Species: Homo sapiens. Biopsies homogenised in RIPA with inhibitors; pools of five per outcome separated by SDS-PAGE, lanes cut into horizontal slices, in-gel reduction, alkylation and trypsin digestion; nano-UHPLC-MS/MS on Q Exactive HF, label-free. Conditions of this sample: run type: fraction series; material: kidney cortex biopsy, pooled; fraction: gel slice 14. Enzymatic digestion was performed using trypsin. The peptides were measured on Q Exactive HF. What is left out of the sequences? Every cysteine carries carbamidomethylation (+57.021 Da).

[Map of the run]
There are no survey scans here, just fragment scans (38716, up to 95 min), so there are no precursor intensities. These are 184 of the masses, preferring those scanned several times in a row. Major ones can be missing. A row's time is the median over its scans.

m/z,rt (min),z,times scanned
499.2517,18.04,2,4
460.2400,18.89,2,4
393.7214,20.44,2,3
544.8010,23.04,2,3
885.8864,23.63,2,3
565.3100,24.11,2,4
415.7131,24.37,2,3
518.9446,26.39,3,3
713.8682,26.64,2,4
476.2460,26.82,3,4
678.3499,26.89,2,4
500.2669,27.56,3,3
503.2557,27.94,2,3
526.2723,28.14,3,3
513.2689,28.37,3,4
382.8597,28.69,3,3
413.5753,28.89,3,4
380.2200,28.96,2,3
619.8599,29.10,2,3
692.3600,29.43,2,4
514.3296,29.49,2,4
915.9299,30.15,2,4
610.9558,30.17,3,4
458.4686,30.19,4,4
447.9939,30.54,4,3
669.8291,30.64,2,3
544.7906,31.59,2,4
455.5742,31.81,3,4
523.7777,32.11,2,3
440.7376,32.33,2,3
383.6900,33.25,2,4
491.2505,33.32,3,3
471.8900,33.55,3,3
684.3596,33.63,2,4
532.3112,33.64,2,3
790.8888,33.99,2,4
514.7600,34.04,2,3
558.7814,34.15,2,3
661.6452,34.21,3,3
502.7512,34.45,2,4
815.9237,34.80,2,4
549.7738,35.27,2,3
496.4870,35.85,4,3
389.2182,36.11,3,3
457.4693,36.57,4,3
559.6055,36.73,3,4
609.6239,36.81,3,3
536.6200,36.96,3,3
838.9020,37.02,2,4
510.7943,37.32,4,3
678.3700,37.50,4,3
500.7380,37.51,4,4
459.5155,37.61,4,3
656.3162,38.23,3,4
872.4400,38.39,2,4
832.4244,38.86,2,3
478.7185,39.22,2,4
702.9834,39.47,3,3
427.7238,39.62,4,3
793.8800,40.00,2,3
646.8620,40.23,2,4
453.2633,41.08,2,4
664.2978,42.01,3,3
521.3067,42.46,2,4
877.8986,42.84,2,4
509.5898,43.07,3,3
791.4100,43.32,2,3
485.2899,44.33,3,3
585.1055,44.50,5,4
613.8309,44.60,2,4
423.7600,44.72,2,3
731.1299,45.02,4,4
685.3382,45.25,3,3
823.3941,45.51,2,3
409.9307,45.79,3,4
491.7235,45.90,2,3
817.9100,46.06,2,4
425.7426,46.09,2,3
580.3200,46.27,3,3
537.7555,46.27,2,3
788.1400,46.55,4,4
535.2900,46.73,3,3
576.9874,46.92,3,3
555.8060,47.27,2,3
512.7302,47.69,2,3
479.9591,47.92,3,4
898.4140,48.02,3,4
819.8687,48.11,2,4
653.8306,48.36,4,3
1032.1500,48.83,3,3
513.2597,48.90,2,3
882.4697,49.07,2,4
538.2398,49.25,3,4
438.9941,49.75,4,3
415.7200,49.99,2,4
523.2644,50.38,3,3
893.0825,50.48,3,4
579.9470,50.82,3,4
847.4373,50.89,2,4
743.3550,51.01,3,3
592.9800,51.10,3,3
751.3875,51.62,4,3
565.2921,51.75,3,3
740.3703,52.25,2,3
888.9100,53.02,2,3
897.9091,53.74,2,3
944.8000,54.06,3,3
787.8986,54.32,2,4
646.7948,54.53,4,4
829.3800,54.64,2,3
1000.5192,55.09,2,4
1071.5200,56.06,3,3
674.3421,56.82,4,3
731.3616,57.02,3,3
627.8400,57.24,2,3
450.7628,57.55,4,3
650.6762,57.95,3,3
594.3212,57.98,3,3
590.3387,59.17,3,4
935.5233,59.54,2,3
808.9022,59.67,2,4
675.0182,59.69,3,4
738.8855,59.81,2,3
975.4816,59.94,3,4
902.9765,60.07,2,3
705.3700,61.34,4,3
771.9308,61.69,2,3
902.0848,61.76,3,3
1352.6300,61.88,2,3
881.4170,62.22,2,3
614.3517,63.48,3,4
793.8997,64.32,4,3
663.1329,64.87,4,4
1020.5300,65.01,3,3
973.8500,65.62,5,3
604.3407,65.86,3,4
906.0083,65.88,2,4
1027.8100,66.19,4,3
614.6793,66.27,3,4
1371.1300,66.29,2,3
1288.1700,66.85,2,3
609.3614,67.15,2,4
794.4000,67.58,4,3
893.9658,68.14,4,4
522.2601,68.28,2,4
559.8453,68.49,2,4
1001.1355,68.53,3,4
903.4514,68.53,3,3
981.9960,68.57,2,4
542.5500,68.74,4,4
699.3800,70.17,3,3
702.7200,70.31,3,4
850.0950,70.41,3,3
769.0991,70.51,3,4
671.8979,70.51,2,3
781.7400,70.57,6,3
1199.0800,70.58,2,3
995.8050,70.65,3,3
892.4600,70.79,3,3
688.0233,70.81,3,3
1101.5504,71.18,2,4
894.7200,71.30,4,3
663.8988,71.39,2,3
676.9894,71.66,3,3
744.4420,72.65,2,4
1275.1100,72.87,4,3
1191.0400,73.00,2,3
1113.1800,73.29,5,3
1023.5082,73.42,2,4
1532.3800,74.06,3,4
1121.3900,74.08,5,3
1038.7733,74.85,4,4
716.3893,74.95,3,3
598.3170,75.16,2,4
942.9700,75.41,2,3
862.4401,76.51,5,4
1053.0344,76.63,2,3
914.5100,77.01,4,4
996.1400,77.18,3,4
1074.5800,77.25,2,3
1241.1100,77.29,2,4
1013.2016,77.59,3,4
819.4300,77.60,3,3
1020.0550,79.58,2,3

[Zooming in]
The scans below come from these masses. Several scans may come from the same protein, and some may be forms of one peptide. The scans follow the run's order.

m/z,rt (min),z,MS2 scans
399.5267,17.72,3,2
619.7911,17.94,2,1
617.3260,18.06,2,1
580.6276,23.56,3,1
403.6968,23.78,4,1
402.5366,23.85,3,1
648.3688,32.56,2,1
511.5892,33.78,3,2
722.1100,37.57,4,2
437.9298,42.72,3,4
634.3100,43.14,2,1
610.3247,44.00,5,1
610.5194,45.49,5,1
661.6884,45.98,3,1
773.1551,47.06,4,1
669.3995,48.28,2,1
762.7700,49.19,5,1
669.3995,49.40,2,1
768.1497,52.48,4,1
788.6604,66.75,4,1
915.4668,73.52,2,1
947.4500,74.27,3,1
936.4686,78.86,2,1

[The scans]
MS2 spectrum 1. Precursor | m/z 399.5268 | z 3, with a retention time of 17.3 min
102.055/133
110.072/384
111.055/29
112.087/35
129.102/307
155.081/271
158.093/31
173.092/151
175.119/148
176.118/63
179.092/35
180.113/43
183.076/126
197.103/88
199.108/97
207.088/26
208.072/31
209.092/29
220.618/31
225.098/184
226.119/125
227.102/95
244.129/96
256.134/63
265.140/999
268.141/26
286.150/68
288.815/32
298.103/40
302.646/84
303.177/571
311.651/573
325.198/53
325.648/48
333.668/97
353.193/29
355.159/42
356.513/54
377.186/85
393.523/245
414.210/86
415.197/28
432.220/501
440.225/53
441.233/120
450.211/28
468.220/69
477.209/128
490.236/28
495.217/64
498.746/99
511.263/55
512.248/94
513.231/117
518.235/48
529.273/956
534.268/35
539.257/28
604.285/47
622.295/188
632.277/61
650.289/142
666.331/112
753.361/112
Plausible peptides: {"EADKSHPEQR": "99%"}
Source protein: Na(+)/H(+) exchange regulatory cofactor NHE-RF1 (NHERF1, O14745)
Assigned peaks:
ion	m/z
a1	102.06
immonium H	110.07
immonium R-NH3	112.09
y1-NH3	158.09
a2	173.09
y1	175.12
b2-H2O	183.08
internal SH-CO	197.10
internal PE-CO	199.11
internal SH-H2O	207.09
internal PE-H2O	209.09
internal SH	225.10
internal PE	227.10
internal DK	244.13
y4-H2O 2+	256.13
y4 2+	265.14
y2-NH3	286.15
b3-H2O	298.10
y2	303.18
b6-H2O 2+	325.65
y5 2+	333.67
internal KSH	353.19
internal PEQ	355.16
y9 3+	356.51
y6 2+	377.19
p-H2O 3+	393.52
y3-H2O	414.21
y3-NH3	415.20
y3	432.22
y7 2+	441.23
internal DKSH	468.22
y8-NH3 2+	490.24
y8 2+	498.75
y4-H2O	511.26
y4-NH3	512.25
b5-H2O	513.23
y4	529.27
y9 2+	534.27
b6-H2O	650.29
y5	666.33
y6	753.36

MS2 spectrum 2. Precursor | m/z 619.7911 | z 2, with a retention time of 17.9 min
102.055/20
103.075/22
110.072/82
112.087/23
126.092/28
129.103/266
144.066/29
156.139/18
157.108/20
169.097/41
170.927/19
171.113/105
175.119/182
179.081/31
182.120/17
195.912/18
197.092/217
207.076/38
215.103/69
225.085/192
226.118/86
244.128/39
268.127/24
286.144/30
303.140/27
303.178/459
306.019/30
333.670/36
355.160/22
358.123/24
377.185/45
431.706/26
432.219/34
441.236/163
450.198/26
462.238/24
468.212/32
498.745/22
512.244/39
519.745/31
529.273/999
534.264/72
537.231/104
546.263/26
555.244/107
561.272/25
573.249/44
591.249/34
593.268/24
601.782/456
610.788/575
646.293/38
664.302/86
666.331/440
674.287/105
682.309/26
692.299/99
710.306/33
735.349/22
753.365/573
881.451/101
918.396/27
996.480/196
Compared with scan 1, this peptide measures about 42.01 Da heavier. Recurring here: scan 1's y4, y5, y5 2+, y6, y6 2+, y7 2+, y8 2+ and y9 2+.
Plausible peptides: {"[+42.0106]-EADKSHPEQR": "90%"}
Source protein: Na(+)/H(+) exchange regulatory cofactor NHE-RF1 (NHERF1, O14745)
Assigned peaks:
ion	m/z
immonium E	102.06
immonium H	110.07
immonium R-NH3	112.09
a1	144.07
y1-H2O	157.11
y1	175.12
a2	215.10
b2-H2O	225.09
internal DK	244.13
y2	303.18
y5 2+	333.67
internal PEQ	355.16
b3	358.12
y6 2+	377.19
y3	432.22
y7 2+	441.24
b4-H2O	468.21
y8 2+	498.75
y4-NH3	512.24
y4	529.27
y9 2+	534.26
b5-H2O	555.24
b5	573.25
p-H2O 2+	610.79
y5	666.33
a6	682.31
b6-H2O	692.30
b6	710.31
y6-H2O	735.35
y6	753.37
y7	881.45
b8-H2O	918.40
y8	996.48

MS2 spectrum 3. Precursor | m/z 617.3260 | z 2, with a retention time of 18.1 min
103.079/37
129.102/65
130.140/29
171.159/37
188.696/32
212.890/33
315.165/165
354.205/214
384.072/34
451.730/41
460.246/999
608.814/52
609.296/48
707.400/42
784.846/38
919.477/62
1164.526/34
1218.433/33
Plausible peptides: {"KADPDAAHRPR": "60%"}
Source protein: RNA demethylase ALKBH5 (ALKBH5, Q6P6C2), if the peptide is right
Assigned peaks:
ion	m/z
b3	315.17
y6 2+	354.21
y8-NH3 2+	451.73
y8 2+	460.25
p-NH3 2+	608.81
y6	707.40
y8	919.48

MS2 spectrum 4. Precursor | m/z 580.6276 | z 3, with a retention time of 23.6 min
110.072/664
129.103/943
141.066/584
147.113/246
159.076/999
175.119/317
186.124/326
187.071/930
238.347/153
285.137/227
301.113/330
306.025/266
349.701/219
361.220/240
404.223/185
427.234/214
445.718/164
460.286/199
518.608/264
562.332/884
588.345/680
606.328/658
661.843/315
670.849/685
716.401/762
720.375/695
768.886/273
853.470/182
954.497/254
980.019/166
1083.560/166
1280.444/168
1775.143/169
Plausible peptides: {"GENVEKETHQQVVSR": "99%"}
Source protein: Na(+)/H(+) exchange regulatory cofactor NHE-RF1 (NHERF1, O14745)
Assigned peaks:
ion	m/z
immonium H	110.07
a2	159.08
y1	175.12
b2	187.07
b3	301.11
y6-H2O 2+	349.70
y3	361.22
y7 2+	427.23
y4	460.29
y13 3+	518.61
y5	588.35
y10 2+	606.33
y11-H2O 2+	661.84
y11 2+	670.85
y6	716.40
y12 2+	720.38
y13-NH3 2+	768.89
y7	853.47
y8	954.50
y9	1083.56

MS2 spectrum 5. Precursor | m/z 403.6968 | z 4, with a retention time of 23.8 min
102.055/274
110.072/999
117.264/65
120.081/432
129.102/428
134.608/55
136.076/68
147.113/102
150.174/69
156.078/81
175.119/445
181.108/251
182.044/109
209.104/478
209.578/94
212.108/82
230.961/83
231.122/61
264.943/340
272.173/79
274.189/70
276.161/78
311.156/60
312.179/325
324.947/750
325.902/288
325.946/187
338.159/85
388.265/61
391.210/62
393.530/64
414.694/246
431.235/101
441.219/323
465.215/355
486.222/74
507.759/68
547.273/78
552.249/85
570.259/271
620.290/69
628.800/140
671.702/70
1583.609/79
Plausible peptides: {"HAFSGGRDTIEEHR": "99%"}
Source protein: Tryptophan--tRNA ligase, cytoplasmic (WARS1, P23381)
Assigned peaks:
ion	m/z
immonium E	102.06
immonium H	110.07
immonium F	120.08
y1	175.12
a2	181.11
b2	209.10
y3-H2O 2+	212.11
y2	312.18
b3-H2O	338.16
b8 2+	414.69
y3	441.22
b9 2+	465.22
y4-H2O	552.25
y4	570.26
y11-NH3 2+	620.29
y11 2+	628.80

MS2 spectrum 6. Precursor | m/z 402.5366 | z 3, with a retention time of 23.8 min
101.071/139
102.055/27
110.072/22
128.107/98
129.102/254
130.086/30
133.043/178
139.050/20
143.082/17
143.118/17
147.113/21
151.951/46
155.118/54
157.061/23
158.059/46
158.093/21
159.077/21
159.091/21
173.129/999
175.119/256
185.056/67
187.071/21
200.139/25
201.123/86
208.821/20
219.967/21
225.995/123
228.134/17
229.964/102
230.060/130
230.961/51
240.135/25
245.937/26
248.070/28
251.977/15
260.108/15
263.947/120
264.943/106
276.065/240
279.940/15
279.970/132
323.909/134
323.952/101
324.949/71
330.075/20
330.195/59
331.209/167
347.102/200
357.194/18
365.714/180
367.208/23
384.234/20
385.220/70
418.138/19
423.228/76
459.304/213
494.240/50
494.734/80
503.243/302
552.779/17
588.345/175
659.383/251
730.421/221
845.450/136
Plausible peptides: {"TVCDAAEKGVR": "99%"}
Source protein: Perilipin-3 (PLIN3, O60664)
Assigned peaks:
ion	m/z
immonium E	102.06
immonium C(cam)	133.04
internal AA	143.08
y1-NH3	158.09
internal DA-CO	159.08
a2	173.13
y1	175.12
internal DA	187.07
b2	201.12
internal CD-CO	248.07
internal VC	260.11
internal CD	276.07
y6 2+	330.20
y3	331.21
internal CDA	347.10
y7 2+	365.71
internal CDAA	418.14
y8 2+	423.23
y4	459.30
y9-H2O 2+	494.24
y9-NH3 2+	494.73
y9 2+	503.24
y10 2+	552.78
y5	588.35
y6	659.38
y7	730.42
y8	845.45

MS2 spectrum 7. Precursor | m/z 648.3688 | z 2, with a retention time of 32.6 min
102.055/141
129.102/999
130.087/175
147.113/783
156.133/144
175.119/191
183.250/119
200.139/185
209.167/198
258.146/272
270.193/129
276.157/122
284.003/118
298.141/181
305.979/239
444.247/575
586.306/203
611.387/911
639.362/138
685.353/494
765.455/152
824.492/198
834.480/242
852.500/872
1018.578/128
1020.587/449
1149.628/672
Plausible peptides: {"IRLVEPGSPAEK": "99%"}
Source protein: Na(+)/H(+) exchange regulatory cofactor NHE-RF1 (NHERF1, O14745)
Assigned peaks:
ion	m/z
immonium E	102.06
y1-H2O	129.10
y1-NH3	130.09
y1	147.11
y2-H2O	258.15
b2	270.19
y2	276.16
internal PAE	298.14
y4	444.25
b5	611.39
p-H2O 2+	639.36
y7	685.35
b7	765.46
b8-H2O	834.48
b8	852.50
b10	1020.59
b11	1149.63

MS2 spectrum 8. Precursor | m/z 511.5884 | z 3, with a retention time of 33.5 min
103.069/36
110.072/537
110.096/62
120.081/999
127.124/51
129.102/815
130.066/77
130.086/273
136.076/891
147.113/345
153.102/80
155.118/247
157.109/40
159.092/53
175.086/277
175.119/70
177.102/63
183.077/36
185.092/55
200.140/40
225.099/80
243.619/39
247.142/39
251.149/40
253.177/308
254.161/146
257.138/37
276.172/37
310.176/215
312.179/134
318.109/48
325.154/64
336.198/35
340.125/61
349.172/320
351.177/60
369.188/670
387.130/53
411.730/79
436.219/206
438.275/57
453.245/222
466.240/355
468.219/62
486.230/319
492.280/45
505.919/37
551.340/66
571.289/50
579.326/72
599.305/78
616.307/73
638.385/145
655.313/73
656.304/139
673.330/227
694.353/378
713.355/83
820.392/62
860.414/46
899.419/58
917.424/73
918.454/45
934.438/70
Plausible peptides: {"[+26.0157]-KGPSGYGFNLHSDK": "80%"}
Source protein: Na(+)/H(+) exchange regulatory cofactor NHE-RF1 (NHERF1, O14745), if the peptide is right
Assigned peaks:
ion	m/z
immonium H	110.07
immonium F	120.08
a1	127.12
y1-H2O	129.10
y1-NH3	130.09
immonium Y	136.08
y1	147.11
b1	155.12
y3 2+	175.09
internal PS	185.09
internal HS	225.10
y4 2+	243.62
internal LH	251.15
internal HSD	340.13
y3	349.17
b5-NH3	436.22
b5	453.25
y4-H2O	468.22
y4	486.23
p-NH3 3+	505.92
y5	599.31
b6	616.31
b7-H2O	655.31
b7-NH3	656.30
b7	673.33
y6	713.36
b8	820.39
y7	860.41
b9-NH3	917.42
b9	934.44

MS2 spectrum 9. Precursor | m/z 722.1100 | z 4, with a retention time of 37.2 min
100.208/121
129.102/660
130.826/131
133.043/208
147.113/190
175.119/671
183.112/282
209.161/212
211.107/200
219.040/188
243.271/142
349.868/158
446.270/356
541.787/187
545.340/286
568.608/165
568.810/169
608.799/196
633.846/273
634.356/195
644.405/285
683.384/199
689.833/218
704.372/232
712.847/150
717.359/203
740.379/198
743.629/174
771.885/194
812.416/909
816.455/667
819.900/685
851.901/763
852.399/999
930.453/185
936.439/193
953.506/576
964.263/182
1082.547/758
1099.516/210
Plausible peptides: {"AQDRIVEVNGVCM[+15.9949]EGKQHGDVVSAIR at M+2": "80%", "AQDRIVEVN[+0.9840]GVCM[+15.9949]EGKQHGDVVSAIR at M+1": "10%"}
Source protein: Na(+)/H(+) exchange regulatory cofactor NHE-RF1 (NHERF1, O14745)
Assigned peaks, taking the likeliest candidate:
ion	m/z
immonium C(cam)	133.04
y1	175.12
y4	446.27
b10 2+	541.79
y5	545.34
y12 2+	633.85
y6	644.41
b6	683.38
p-NH3 4+	717.36
y14 2+	771.89
b7	812.42
y8	816.46
y15-CH4SO 2+	819.90
y15 2+	851.90
y15 2+ 13C	852.40
y9	953.51
b10	1082.55

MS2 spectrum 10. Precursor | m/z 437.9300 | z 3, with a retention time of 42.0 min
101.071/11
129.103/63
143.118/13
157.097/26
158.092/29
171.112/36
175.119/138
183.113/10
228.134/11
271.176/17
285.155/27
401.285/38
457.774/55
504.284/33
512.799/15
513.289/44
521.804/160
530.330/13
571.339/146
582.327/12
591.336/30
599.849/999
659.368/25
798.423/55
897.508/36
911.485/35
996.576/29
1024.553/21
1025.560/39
Plausible peptides: {"LGVQVREELLR": "99%"}
Source protein: Na(+)/H(+) exchange regulatory cofactor NHE-RF1 (NHERF1, O14745)
Assigned peaks:
ion	m/z
immonium Q	101.07
internal GV-CO	129.10
a2	143.12
internal GV	157.10
y1-NH3	158.09
b2	171.11
y1	175.12
internal VQ	228.13
y2-NH3	271.18
internal GVQ	285.16
y3	401.29
y7 2+	457.77
b9-NH3 2+	504.28
y8-NH3 2+	513.29
y8 2+	521.80
y4	530.33
y9 2+	571.34
y10-NH3 2+	591.34
y10 2+	599.85
y5	659.37
y7-NH3	897.51

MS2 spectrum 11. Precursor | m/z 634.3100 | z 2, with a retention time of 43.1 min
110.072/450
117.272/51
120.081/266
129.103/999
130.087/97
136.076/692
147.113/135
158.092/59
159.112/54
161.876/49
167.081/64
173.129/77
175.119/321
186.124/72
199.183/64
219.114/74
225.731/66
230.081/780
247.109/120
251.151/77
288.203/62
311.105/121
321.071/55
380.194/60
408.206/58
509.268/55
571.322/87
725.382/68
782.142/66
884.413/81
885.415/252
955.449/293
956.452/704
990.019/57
Plausible peptides: not identified

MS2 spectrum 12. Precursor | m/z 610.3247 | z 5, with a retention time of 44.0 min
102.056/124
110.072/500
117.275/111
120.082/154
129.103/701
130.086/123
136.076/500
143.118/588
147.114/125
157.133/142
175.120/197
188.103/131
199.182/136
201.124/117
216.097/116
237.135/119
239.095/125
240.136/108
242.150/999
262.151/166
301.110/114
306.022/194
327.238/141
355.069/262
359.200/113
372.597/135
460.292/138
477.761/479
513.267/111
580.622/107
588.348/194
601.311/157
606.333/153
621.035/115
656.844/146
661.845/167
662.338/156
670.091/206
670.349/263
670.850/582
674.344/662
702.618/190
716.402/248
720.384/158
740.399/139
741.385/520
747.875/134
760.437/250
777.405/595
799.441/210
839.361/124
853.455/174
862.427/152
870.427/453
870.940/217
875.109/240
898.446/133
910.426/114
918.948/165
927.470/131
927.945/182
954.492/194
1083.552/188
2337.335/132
Relative to scan 4, the neutral mass is about 1307.73 Da heavier. Shared peaks include scan 4's y4, y5, y6, y7, y9, y10 2+, y11 2+ and y12 2+.
Plausible peptides: {"AGLLAGDRLVEVNGENVEKETHQQVVSR": "99%"}
Source protein: Na(+)/H(+) exchange regulatory cofactor NHE-RF1 (NHERF1, O14745)
Assigned peaks:
ion	m/z
immonium E	102.06
immonium H	110.07
y1	175.12
b3	242.15
y2	262.15
y4	460.29
y8 2+	477.76
y15 3+	580.62
y5	588.35
y10 2+	606.33
y11-H2O 2+	661.85
y11-NH3 2+	662.34
y11 2+	670.85
y6	716.40
y12 2+	720.38
y13 2+	777.41
y7	853.46
y15 2+	870.43
y24 3+	898.45
y16-NH3 2+	918.95
y16 2+	927.47
y9	1083.55

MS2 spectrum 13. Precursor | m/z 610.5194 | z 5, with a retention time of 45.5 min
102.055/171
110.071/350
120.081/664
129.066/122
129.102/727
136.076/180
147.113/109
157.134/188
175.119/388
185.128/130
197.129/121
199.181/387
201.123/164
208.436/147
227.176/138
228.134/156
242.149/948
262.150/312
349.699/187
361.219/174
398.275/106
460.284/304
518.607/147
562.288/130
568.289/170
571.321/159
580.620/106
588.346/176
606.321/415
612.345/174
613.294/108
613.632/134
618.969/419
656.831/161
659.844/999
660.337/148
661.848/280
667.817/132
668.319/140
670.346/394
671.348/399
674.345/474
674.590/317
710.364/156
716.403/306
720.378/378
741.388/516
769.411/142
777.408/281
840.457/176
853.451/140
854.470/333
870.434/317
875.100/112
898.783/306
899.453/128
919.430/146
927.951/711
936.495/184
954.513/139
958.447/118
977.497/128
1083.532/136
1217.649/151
Relative to scan 12, this peptide measures about 0.97 Da heavier. Recurring here: scan 12's y5, y6, y7, y10 2+, y12 2+, y13 2+, y15 2+ and y15 3+. Shifted by that mass, divided by the ion's charge: that scan's y16 2+ to 927.95, y24 3+ to 898.78.
Plausible peptides: {"AGLLAGDRLVEVN[+0.9840]GENVEKETHQQVVSR": "98%"}
Source protein: Na(+)/H(+) exchange regulatory cofactor NHE-RF1 (NHERF1, O14745)
Assigned peaks:
ion	m/z
immonium E	102.06
immonium H	110.07
b2	129.07
internal LA-CO	157.13
y1	175.12
internal LA	185.13
internal LL-CO	199.18
internal LL	227.18
internal QV	228.13
b3	242.15
y2	262.15
y6-H2O 2+	349.70
y3	361.22
y4	460.28
y13 3+	518.61
y25 5+	562.29
y5-NH3	571.32
y15 3+	580.62
y5	588.35
y10 2+	606.32
y16 3+	618.97
y11-H2O 2+	661.85
y6	716.40
y12 2+	720.38
y13 2+	777.41
y7	853.45
y15 2+	870.43
y23 3+	875.10
y24 3+	898.78
y16-NH3 2+	919.43
y16 2+	927.95
y25 3+	936.50
y8	954.51
y17 2+	977.50

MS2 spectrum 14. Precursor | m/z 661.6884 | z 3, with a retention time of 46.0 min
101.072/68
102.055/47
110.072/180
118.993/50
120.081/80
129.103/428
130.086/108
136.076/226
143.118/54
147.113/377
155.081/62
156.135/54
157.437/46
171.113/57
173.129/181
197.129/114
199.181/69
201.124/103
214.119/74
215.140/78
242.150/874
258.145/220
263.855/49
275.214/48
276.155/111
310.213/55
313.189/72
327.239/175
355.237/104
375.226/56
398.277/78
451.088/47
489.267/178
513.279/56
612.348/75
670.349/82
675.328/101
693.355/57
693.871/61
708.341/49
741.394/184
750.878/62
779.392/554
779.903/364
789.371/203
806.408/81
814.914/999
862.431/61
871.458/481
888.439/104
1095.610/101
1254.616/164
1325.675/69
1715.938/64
Plausible peptides: {"AGLLAGDRLVEVNGENVEK": "99%"}
Source protein: Na(+)/H(+) exchange regulatory cofactor NHE-RF1 (NHERF1, O14745)
Assigned peaks:
ion	m/z
a2	101.07
immonium E	102.06
y1-H2O	129.10
y1-NH3	130.09
internal GL-CO	143.12
y1	147.11
internal GL	171.11
internal VN	214.12
b3	242.15
y2-H2O	258.15
y2	276.16
a4	327.24
b4	355.24
y3	375.23
y4	489.27
y6	675.33
y13 2+	750.88
y14 2+	779.39
y7	789.37
y15-NH3 2+	806.41
y15 2+	814.91
y16 2+	871.46
y8	888.44
b11	1095.61

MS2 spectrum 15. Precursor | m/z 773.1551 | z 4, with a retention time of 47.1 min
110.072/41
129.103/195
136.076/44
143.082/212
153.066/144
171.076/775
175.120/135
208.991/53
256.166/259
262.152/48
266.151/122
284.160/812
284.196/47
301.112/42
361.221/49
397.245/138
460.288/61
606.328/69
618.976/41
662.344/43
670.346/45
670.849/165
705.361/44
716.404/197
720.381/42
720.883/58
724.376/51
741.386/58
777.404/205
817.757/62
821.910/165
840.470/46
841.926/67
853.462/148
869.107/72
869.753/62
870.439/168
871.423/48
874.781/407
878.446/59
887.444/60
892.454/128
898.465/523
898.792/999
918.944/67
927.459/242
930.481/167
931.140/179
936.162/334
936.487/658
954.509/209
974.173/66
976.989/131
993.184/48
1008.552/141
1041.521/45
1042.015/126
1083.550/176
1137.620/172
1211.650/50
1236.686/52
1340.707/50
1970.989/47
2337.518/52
Relative to scan 12, this peptide measures about 42.00 Da heavier. Recurring here: that scan's y9, y10 2+, y11 2+, y12 2+, y13 2+, y15 2+, y16 2+ and y24 3+. Shifted by that mass: scan 12's b3 to 284.16.
Plausible peptides: {"[+42.0106]-AGLLAGDRLVEVNGENVEKETHQQVVSR": "85%"}
Source protein: Na(+)/H(+) exchange regulatory cofactor NHE-RF1 (NHERF1, O14745)
Assigned peaks:
ion	m/z
immonium H	110.07
a2	143.08
b2-H2O	153.07
b2	171.08
y1	175.12
a3	256.17
y2	262.15
b3-H2O	266.15
b3	284.16
internal GLL	284.20
internal NGE	301.11
y3	361.22
b4	397.25
y4	460.29
y10 2+	606.33
y11-NH3 2+	662.34
y11 2+	670.85
y6	716.40
y12 2+	720.38
y12 2+ 13C	720.88
y13 2+	777.40
y14 2+	841.93
y7	853.46
y15 2+	870.44
y23 3+	874.78
y24 3+	898.47
y24 3+ 13C	898.79
y16-NH3 2+	918.94
y16 2+	927.46
y25 3+	936.16
y8-H2O	936.49
y8	954.51
y17 2+	976.99
y18 2+	1041.52
y9	1083.55
b11	1137.62
y10	1211.65
b12	1236.69
y11	1340.71

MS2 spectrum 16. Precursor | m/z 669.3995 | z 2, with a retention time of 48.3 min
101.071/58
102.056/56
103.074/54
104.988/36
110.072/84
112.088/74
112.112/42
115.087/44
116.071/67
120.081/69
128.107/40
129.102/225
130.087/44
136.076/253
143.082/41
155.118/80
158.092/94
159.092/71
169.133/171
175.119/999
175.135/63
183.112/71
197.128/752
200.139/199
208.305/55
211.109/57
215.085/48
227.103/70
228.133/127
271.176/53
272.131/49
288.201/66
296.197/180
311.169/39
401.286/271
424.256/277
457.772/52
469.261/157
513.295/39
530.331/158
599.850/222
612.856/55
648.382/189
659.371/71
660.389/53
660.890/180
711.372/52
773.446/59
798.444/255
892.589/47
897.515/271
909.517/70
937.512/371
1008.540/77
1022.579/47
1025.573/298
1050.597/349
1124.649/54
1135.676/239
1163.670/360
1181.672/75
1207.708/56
Compared with scan 10, the neutral mass is about 26.02 Da heavier. Recurring here: scan 10's y1, y3, y4, y5, y7 2+ and y10 2+. Moved by the same mass: that scan's b2 to 197.13.
Plausible peptides: {"[+26.0157]-LGVQVREELLR": "90%"}
Source protein: Na(+)/H(+) exchange regulatory cofactor NHE-RF1 (NHERF1, O14745)
Assigned peaks:
ion	m/z
immonium Q	101.07
immonium E	102.06
immonium R-NH3	112.09
a1	112.11
y1-NH3	158.09
a2	169.13
y1	175.12
b2	197.13
internal VQ-CO	200.14
internal VQ	228.13
y2-NH3	271.18
y2	288.20
b3	296.20
y3	401.29
b4	424.26
y7 2+	457.77
b8 2+	469.26
y4	530.33
y10 2+	599.85
y5	659.37
p-H2O 2+	660.39
p-NH3 2+	660.89
y6-NH3	798.44
y7-NH3	897.52
a8	909.52
b8	937.51
y8-NH3	1025.57
b9	1050.60
y9-NH3	1124.65
b10	1163.67
y10-NH3	1181.67

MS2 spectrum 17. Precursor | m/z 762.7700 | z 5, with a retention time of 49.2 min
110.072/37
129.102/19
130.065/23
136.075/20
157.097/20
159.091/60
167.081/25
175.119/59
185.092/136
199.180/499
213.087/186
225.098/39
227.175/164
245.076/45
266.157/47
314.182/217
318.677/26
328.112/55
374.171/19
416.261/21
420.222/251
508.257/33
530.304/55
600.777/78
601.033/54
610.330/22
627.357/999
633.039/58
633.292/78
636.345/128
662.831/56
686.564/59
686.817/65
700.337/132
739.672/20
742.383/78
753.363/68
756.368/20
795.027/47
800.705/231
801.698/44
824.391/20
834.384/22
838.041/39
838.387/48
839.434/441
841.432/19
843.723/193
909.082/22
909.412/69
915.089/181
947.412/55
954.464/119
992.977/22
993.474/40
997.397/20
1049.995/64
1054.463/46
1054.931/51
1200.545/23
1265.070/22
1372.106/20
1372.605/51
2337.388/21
Plausible peptides: {"TTENIPGGAEEISEVLDSLENLMRHSEDN[+0.9840]PNQIR at M+1": "55%"}
Source protein: Dystrophin (DMD, P11532), if the peptide is right
Assigned peaks:
ion	m/z
immonium H	110.07
y1	175.12
b2-H2O	185.09
y5 2+	314.18
internal DN[+0.9840]P	328.11
y3	416.26
y4	530.30
y5-NH3	610.33
y5	627.36
y6	742.38

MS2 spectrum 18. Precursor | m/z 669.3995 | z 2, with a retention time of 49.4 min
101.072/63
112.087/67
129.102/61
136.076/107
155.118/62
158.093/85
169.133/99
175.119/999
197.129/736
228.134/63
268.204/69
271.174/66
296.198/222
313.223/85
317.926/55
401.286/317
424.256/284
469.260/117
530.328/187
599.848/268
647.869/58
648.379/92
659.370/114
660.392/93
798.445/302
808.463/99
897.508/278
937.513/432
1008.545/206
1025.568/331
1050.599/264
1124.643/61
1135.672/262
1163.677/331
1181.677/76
The same precursor as scan 16. The peaks in common include that scan's b8 2+, b9, b10, y1, y3, y4, y5 and y10 2+.
Plausible peptides: {"[+26.0157]-LGVQVREELLR": "90%"}
Source protein: Na(+)/H(+) exchange regulatory cofactor NHE-RF1 (NHERF1, O14745)
Assigned peaks:
ion	m/z
immonium Q	101.07
immonium R-NH3	112.09
y1-NH3	158.09
a2	169.13
y1	175.12
b2	197.13
internal VQ	228.13
a3	268.20
y2-NH3	271.17
b3	296.20
y3	401.29
b4	424.26
b8 2+	469.26
y4	530.33
y10 2+	599.85
y5	659.37
p-H2O 2+	660.39
y6-NH3	798.45
b7	808.46
y7-NH3	897.51
b8	937.51
y8-NH3	1025.57
b9	1050.60
y9-NH3	1124.64
b10	1163.68
y10-NH3	1181.68

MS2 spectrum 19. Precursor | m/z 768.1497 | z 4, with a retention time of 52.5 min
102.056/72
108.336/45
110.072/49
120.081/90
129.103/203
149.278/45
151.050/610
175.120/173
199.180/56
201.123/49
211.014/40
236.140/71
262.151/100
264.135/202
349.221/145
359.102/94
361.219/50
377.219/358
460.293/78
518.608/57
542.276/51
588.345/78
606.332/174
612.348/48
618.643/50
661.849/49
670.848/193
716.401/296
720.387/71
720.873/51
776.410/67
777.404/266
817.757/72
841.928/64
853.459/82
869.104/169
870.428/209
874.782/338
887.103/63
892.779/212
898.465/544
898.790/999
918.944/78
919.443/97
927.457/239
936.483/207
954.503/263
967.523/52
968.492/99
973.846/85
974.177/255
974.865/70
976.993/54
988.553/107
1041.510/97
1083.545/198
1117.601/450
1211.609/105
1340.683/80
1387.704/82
Plausible peptides: no confident match

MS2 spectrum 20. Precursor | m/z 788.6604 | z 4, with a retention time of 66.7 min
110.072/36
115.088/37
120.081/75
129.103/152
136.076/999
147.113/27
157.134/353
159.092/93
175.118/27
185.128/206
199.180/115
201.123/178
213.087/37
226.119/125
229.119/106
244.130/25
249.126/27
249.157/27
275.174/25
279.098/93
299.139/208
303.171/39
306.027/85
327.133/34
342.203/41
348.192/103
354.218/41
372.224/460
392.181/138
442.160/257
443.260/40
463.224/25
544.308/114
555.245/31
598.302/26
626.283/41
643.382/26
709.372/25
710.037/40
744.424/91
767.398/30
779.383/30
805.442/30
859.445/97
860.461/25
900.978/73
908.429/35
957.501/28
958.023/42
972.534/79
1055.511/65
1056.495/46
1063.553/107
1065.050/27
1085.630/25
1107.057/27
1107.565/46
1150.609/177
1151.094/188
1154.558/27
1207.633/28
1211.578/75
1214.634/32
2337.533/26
Plausible peptides: {"ALYYDLISSPDIHGTYKELLDTVTAPQK": "99%"}
Source protein: Pigment epithelium-derived factor (SERPINF1, P36955)
Assigned peaks:
ion	m/z
immonium H	110.07
y1-H2O	129.10
immonium Y	136.08
y1	147.11
a2	157.13
b2	185.13
internal IS	201.12
internal PD	213.09
internal PQ	226.12
internal DL	229.12
y2	275.17
internal YD	279.10
internal YY-CO	299.14
internal YY	327.13
internal DLI	342.20
b3	348.19
y3	372.22
internal YDL	392.18
internal YYD	442.16
y4	443.26
y5	544.31
internal LYYD	555.25
b5	626.28
y6	643.38
y19 3+	709.37
y7	744.42
y21 3+	767.40
y8	859.45
y16 2+	900.98
y9	972.53
y19 2+	1063.55
y10	1085.63
y20 2+	1107.06
y20 2+ 13C	1107.57
y21 2+	1150.61

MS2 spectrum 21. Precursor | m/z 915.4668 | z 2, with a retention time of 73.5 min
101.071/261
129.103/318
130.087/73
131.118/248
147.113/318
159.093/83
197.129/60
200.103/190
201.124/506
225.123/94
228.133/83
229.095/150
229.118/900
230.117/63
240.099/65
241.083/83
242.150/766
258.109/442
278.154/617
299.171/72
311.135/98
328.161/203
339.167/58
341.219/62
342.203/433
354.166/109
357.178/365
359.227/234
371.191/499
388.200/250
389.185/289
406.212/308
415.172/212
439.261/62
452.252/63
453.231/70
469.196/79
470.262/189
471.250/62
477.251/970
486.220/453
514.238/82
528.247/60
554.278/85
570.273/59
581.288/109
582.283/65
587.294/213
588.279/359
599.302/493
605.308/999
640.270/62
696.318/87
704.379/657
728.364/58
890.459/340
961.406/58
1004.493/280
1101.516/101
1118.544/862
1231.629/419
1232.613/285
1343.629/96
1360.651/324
Plausible peptides: {"LDLQEINNWVQAQMK": "99%"}
Source protein: Pigment epithelium-derived factor (SERPINF1, P36955)
Assigned peaks:
ion	m/z
immonium Q	101.07
y1-H2O	129.10
y1-NH3	130.09
y1	147.11
immonium W	159.09
internal QA	200.10
a2	201.12
internal IN	228.13
internal NN	229.10
b2	229.12
internal QE-H2O	240.10
internal LQ	242.15
internal QE	258.11
y2	278.15
internal VQA	299.17
internal QAQ	328.16
b3	342.20
internal DLQ	357.18
internal LQE	371.19
y3-H2O	388.20
y3-NH3	389.19
y3	406.21
internal NNW	415.17
b4-H2O	452.25
b4-NH3	453.23
b4	470.26
y4	477.25
internal DLQE	486.22
internal NNWV	514.24
b5-H2O	581.29
b5-NH3	582.28
y5-NH3	588.28
b5	599.30
y5	605.31
y6	704.38
y7	890.46
y8	1004.49
y9-NH3	1101.52
y9	1118.54
y10	1231.63
y11-NH3	1343.63

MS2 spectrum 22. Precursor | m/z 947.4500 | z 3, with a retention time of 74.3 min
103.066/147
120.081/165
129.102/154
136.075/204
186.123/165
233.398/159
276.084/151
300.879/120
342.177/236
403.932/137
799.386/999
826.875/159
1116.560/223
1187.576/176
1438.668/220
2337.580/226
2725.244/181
Plausible peptides: {"STDFDRTLMSAEANLAGLFPPNGMQR at M+1": "40%", "STDFDRTLMSAEAN[+0.9840]LAGLFPPNGMQR": "15%"}
Source protein: Lysosomal acid phosphatase (ACP2, P11117), if the peptide is right
Assigned peaks, taking the likeliest candidate:
ion	m/z
immonium F	120.08
y7	799.39
b15 2+	826.88
y10	1116.56
y11	1187.58

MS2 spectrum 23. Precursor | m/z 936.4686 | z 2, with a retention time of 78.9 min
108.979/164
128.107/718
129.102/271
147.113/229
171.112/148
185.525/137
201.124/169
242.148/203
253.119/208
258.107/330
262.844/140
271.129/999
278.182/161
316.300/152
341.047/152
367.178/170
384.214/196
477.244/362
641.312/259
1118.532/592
Plausible peptides: {"[+42.0106]-LDLQEINNWVQAQMK": "35%"}
Source protein: Pigment epithelium-derived factor (SERPINF1, P36955), if the peptide is right
Assigned peaks:
ion	m/z
a1	128.11
y1-H2O	129.10
y1	147.11
internal LQ	242.15
b2-H2O	253.12
internal QE	258.11
b2	271.13
b3	384.21
y4	477.24
b5	641.31
y9	1118.53

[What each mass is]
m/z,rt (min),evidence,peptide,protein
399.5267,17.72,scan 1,EADKSHPEQR,NHERF1
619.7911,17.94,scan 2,[+42.0106]-EADKSHPEQR,NHERF1
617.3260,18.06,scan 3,KADPDAAHRPR (uncertain),"ALKBH5, if the peptide is right"
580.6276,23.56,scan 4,GENVEKETHQQVVSR,NHERF1
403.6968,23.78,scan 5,HAFSGGRDTIEEHR,WARS1
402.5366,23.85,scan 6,TVCDAAEKGVR,PLIN3
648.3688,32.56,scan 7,IRLVEPGSPAEK,NHERF1
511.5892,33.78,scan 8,[+26.0157]-KGPSGYGFNLHSDK (uncertain),"NHERF1, if the peptide is right"
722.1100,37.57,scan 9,AQDRIVEVNGVCM[+15.9949]EGKQHGDVVSAIR at M+2 (uncertain),NHERF1
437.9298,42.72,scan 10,LGVQVREELLR,NHERF1
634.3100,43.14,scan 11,unknown,-
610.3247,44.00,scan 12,AGLLAGDRLVEVNGENVEKETHQQVVSR,NHERF1
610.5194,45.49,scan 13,AGLLAGDRLVEVN[+0.9840]GENVEKETHQQVVSR,NHERF1
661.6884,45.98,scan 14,AGLLAGDRLVEVNGENVEK,NHERF1
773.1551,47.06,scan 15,[+42.0106]-AGLLAGDRLVEVNGENVEKETHQQVVSR,NHERF1
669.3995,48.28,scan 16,[+26.0157]-LGVQVREELLR,NHERF1
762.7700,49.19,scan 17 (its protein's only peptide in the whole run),TTENIPGGAEEISEVLDSLENLMRHSEDN[+0.9840]PNQIR at M+1 (uncertain),"DMD, if the peptide is right (rests on one peptide)"
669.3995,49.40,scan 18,[+26.0157]-LGVQVREELLR,NHERF1
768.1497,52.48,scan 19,unknown,-
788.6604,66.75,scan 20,ALYYDLISSPDIHGTYKELLDTVTAPQK,SERPINF1
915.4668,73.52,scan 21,LDLQEINNWVQAQMK,SERPINF1
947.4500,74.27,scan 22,STDFDRTLMSAEANLAGLFPPNGMQR at M+1 (only a guess),"ACP2, if the peptide is right"
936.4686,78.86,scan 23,[+42.0106]-LDLQEINNWVQAQMK (only a guess),"SERPINF1, if the peptide is right"

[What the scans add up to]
- Scans 1, 2, 4, 7, 9, 10, 12, 13, 14, 15, 16 and 18: 7 peptides of Na(+)/H(+) exchange regulatory cofactor NHE-RF1 (NHERF1, O14745). These scans cover residues 39-78, 102-112, 139-148 and 195-220 of its 358 residues. Scan 8 may belong here too.
- Scans 20 and 21: 2 peptides of Pigment epithelium-derived factor (SERPINF1, P36955). These scans cover residues 107-134 and 175-189 of its 418 residues. Scan 23 may belong here too.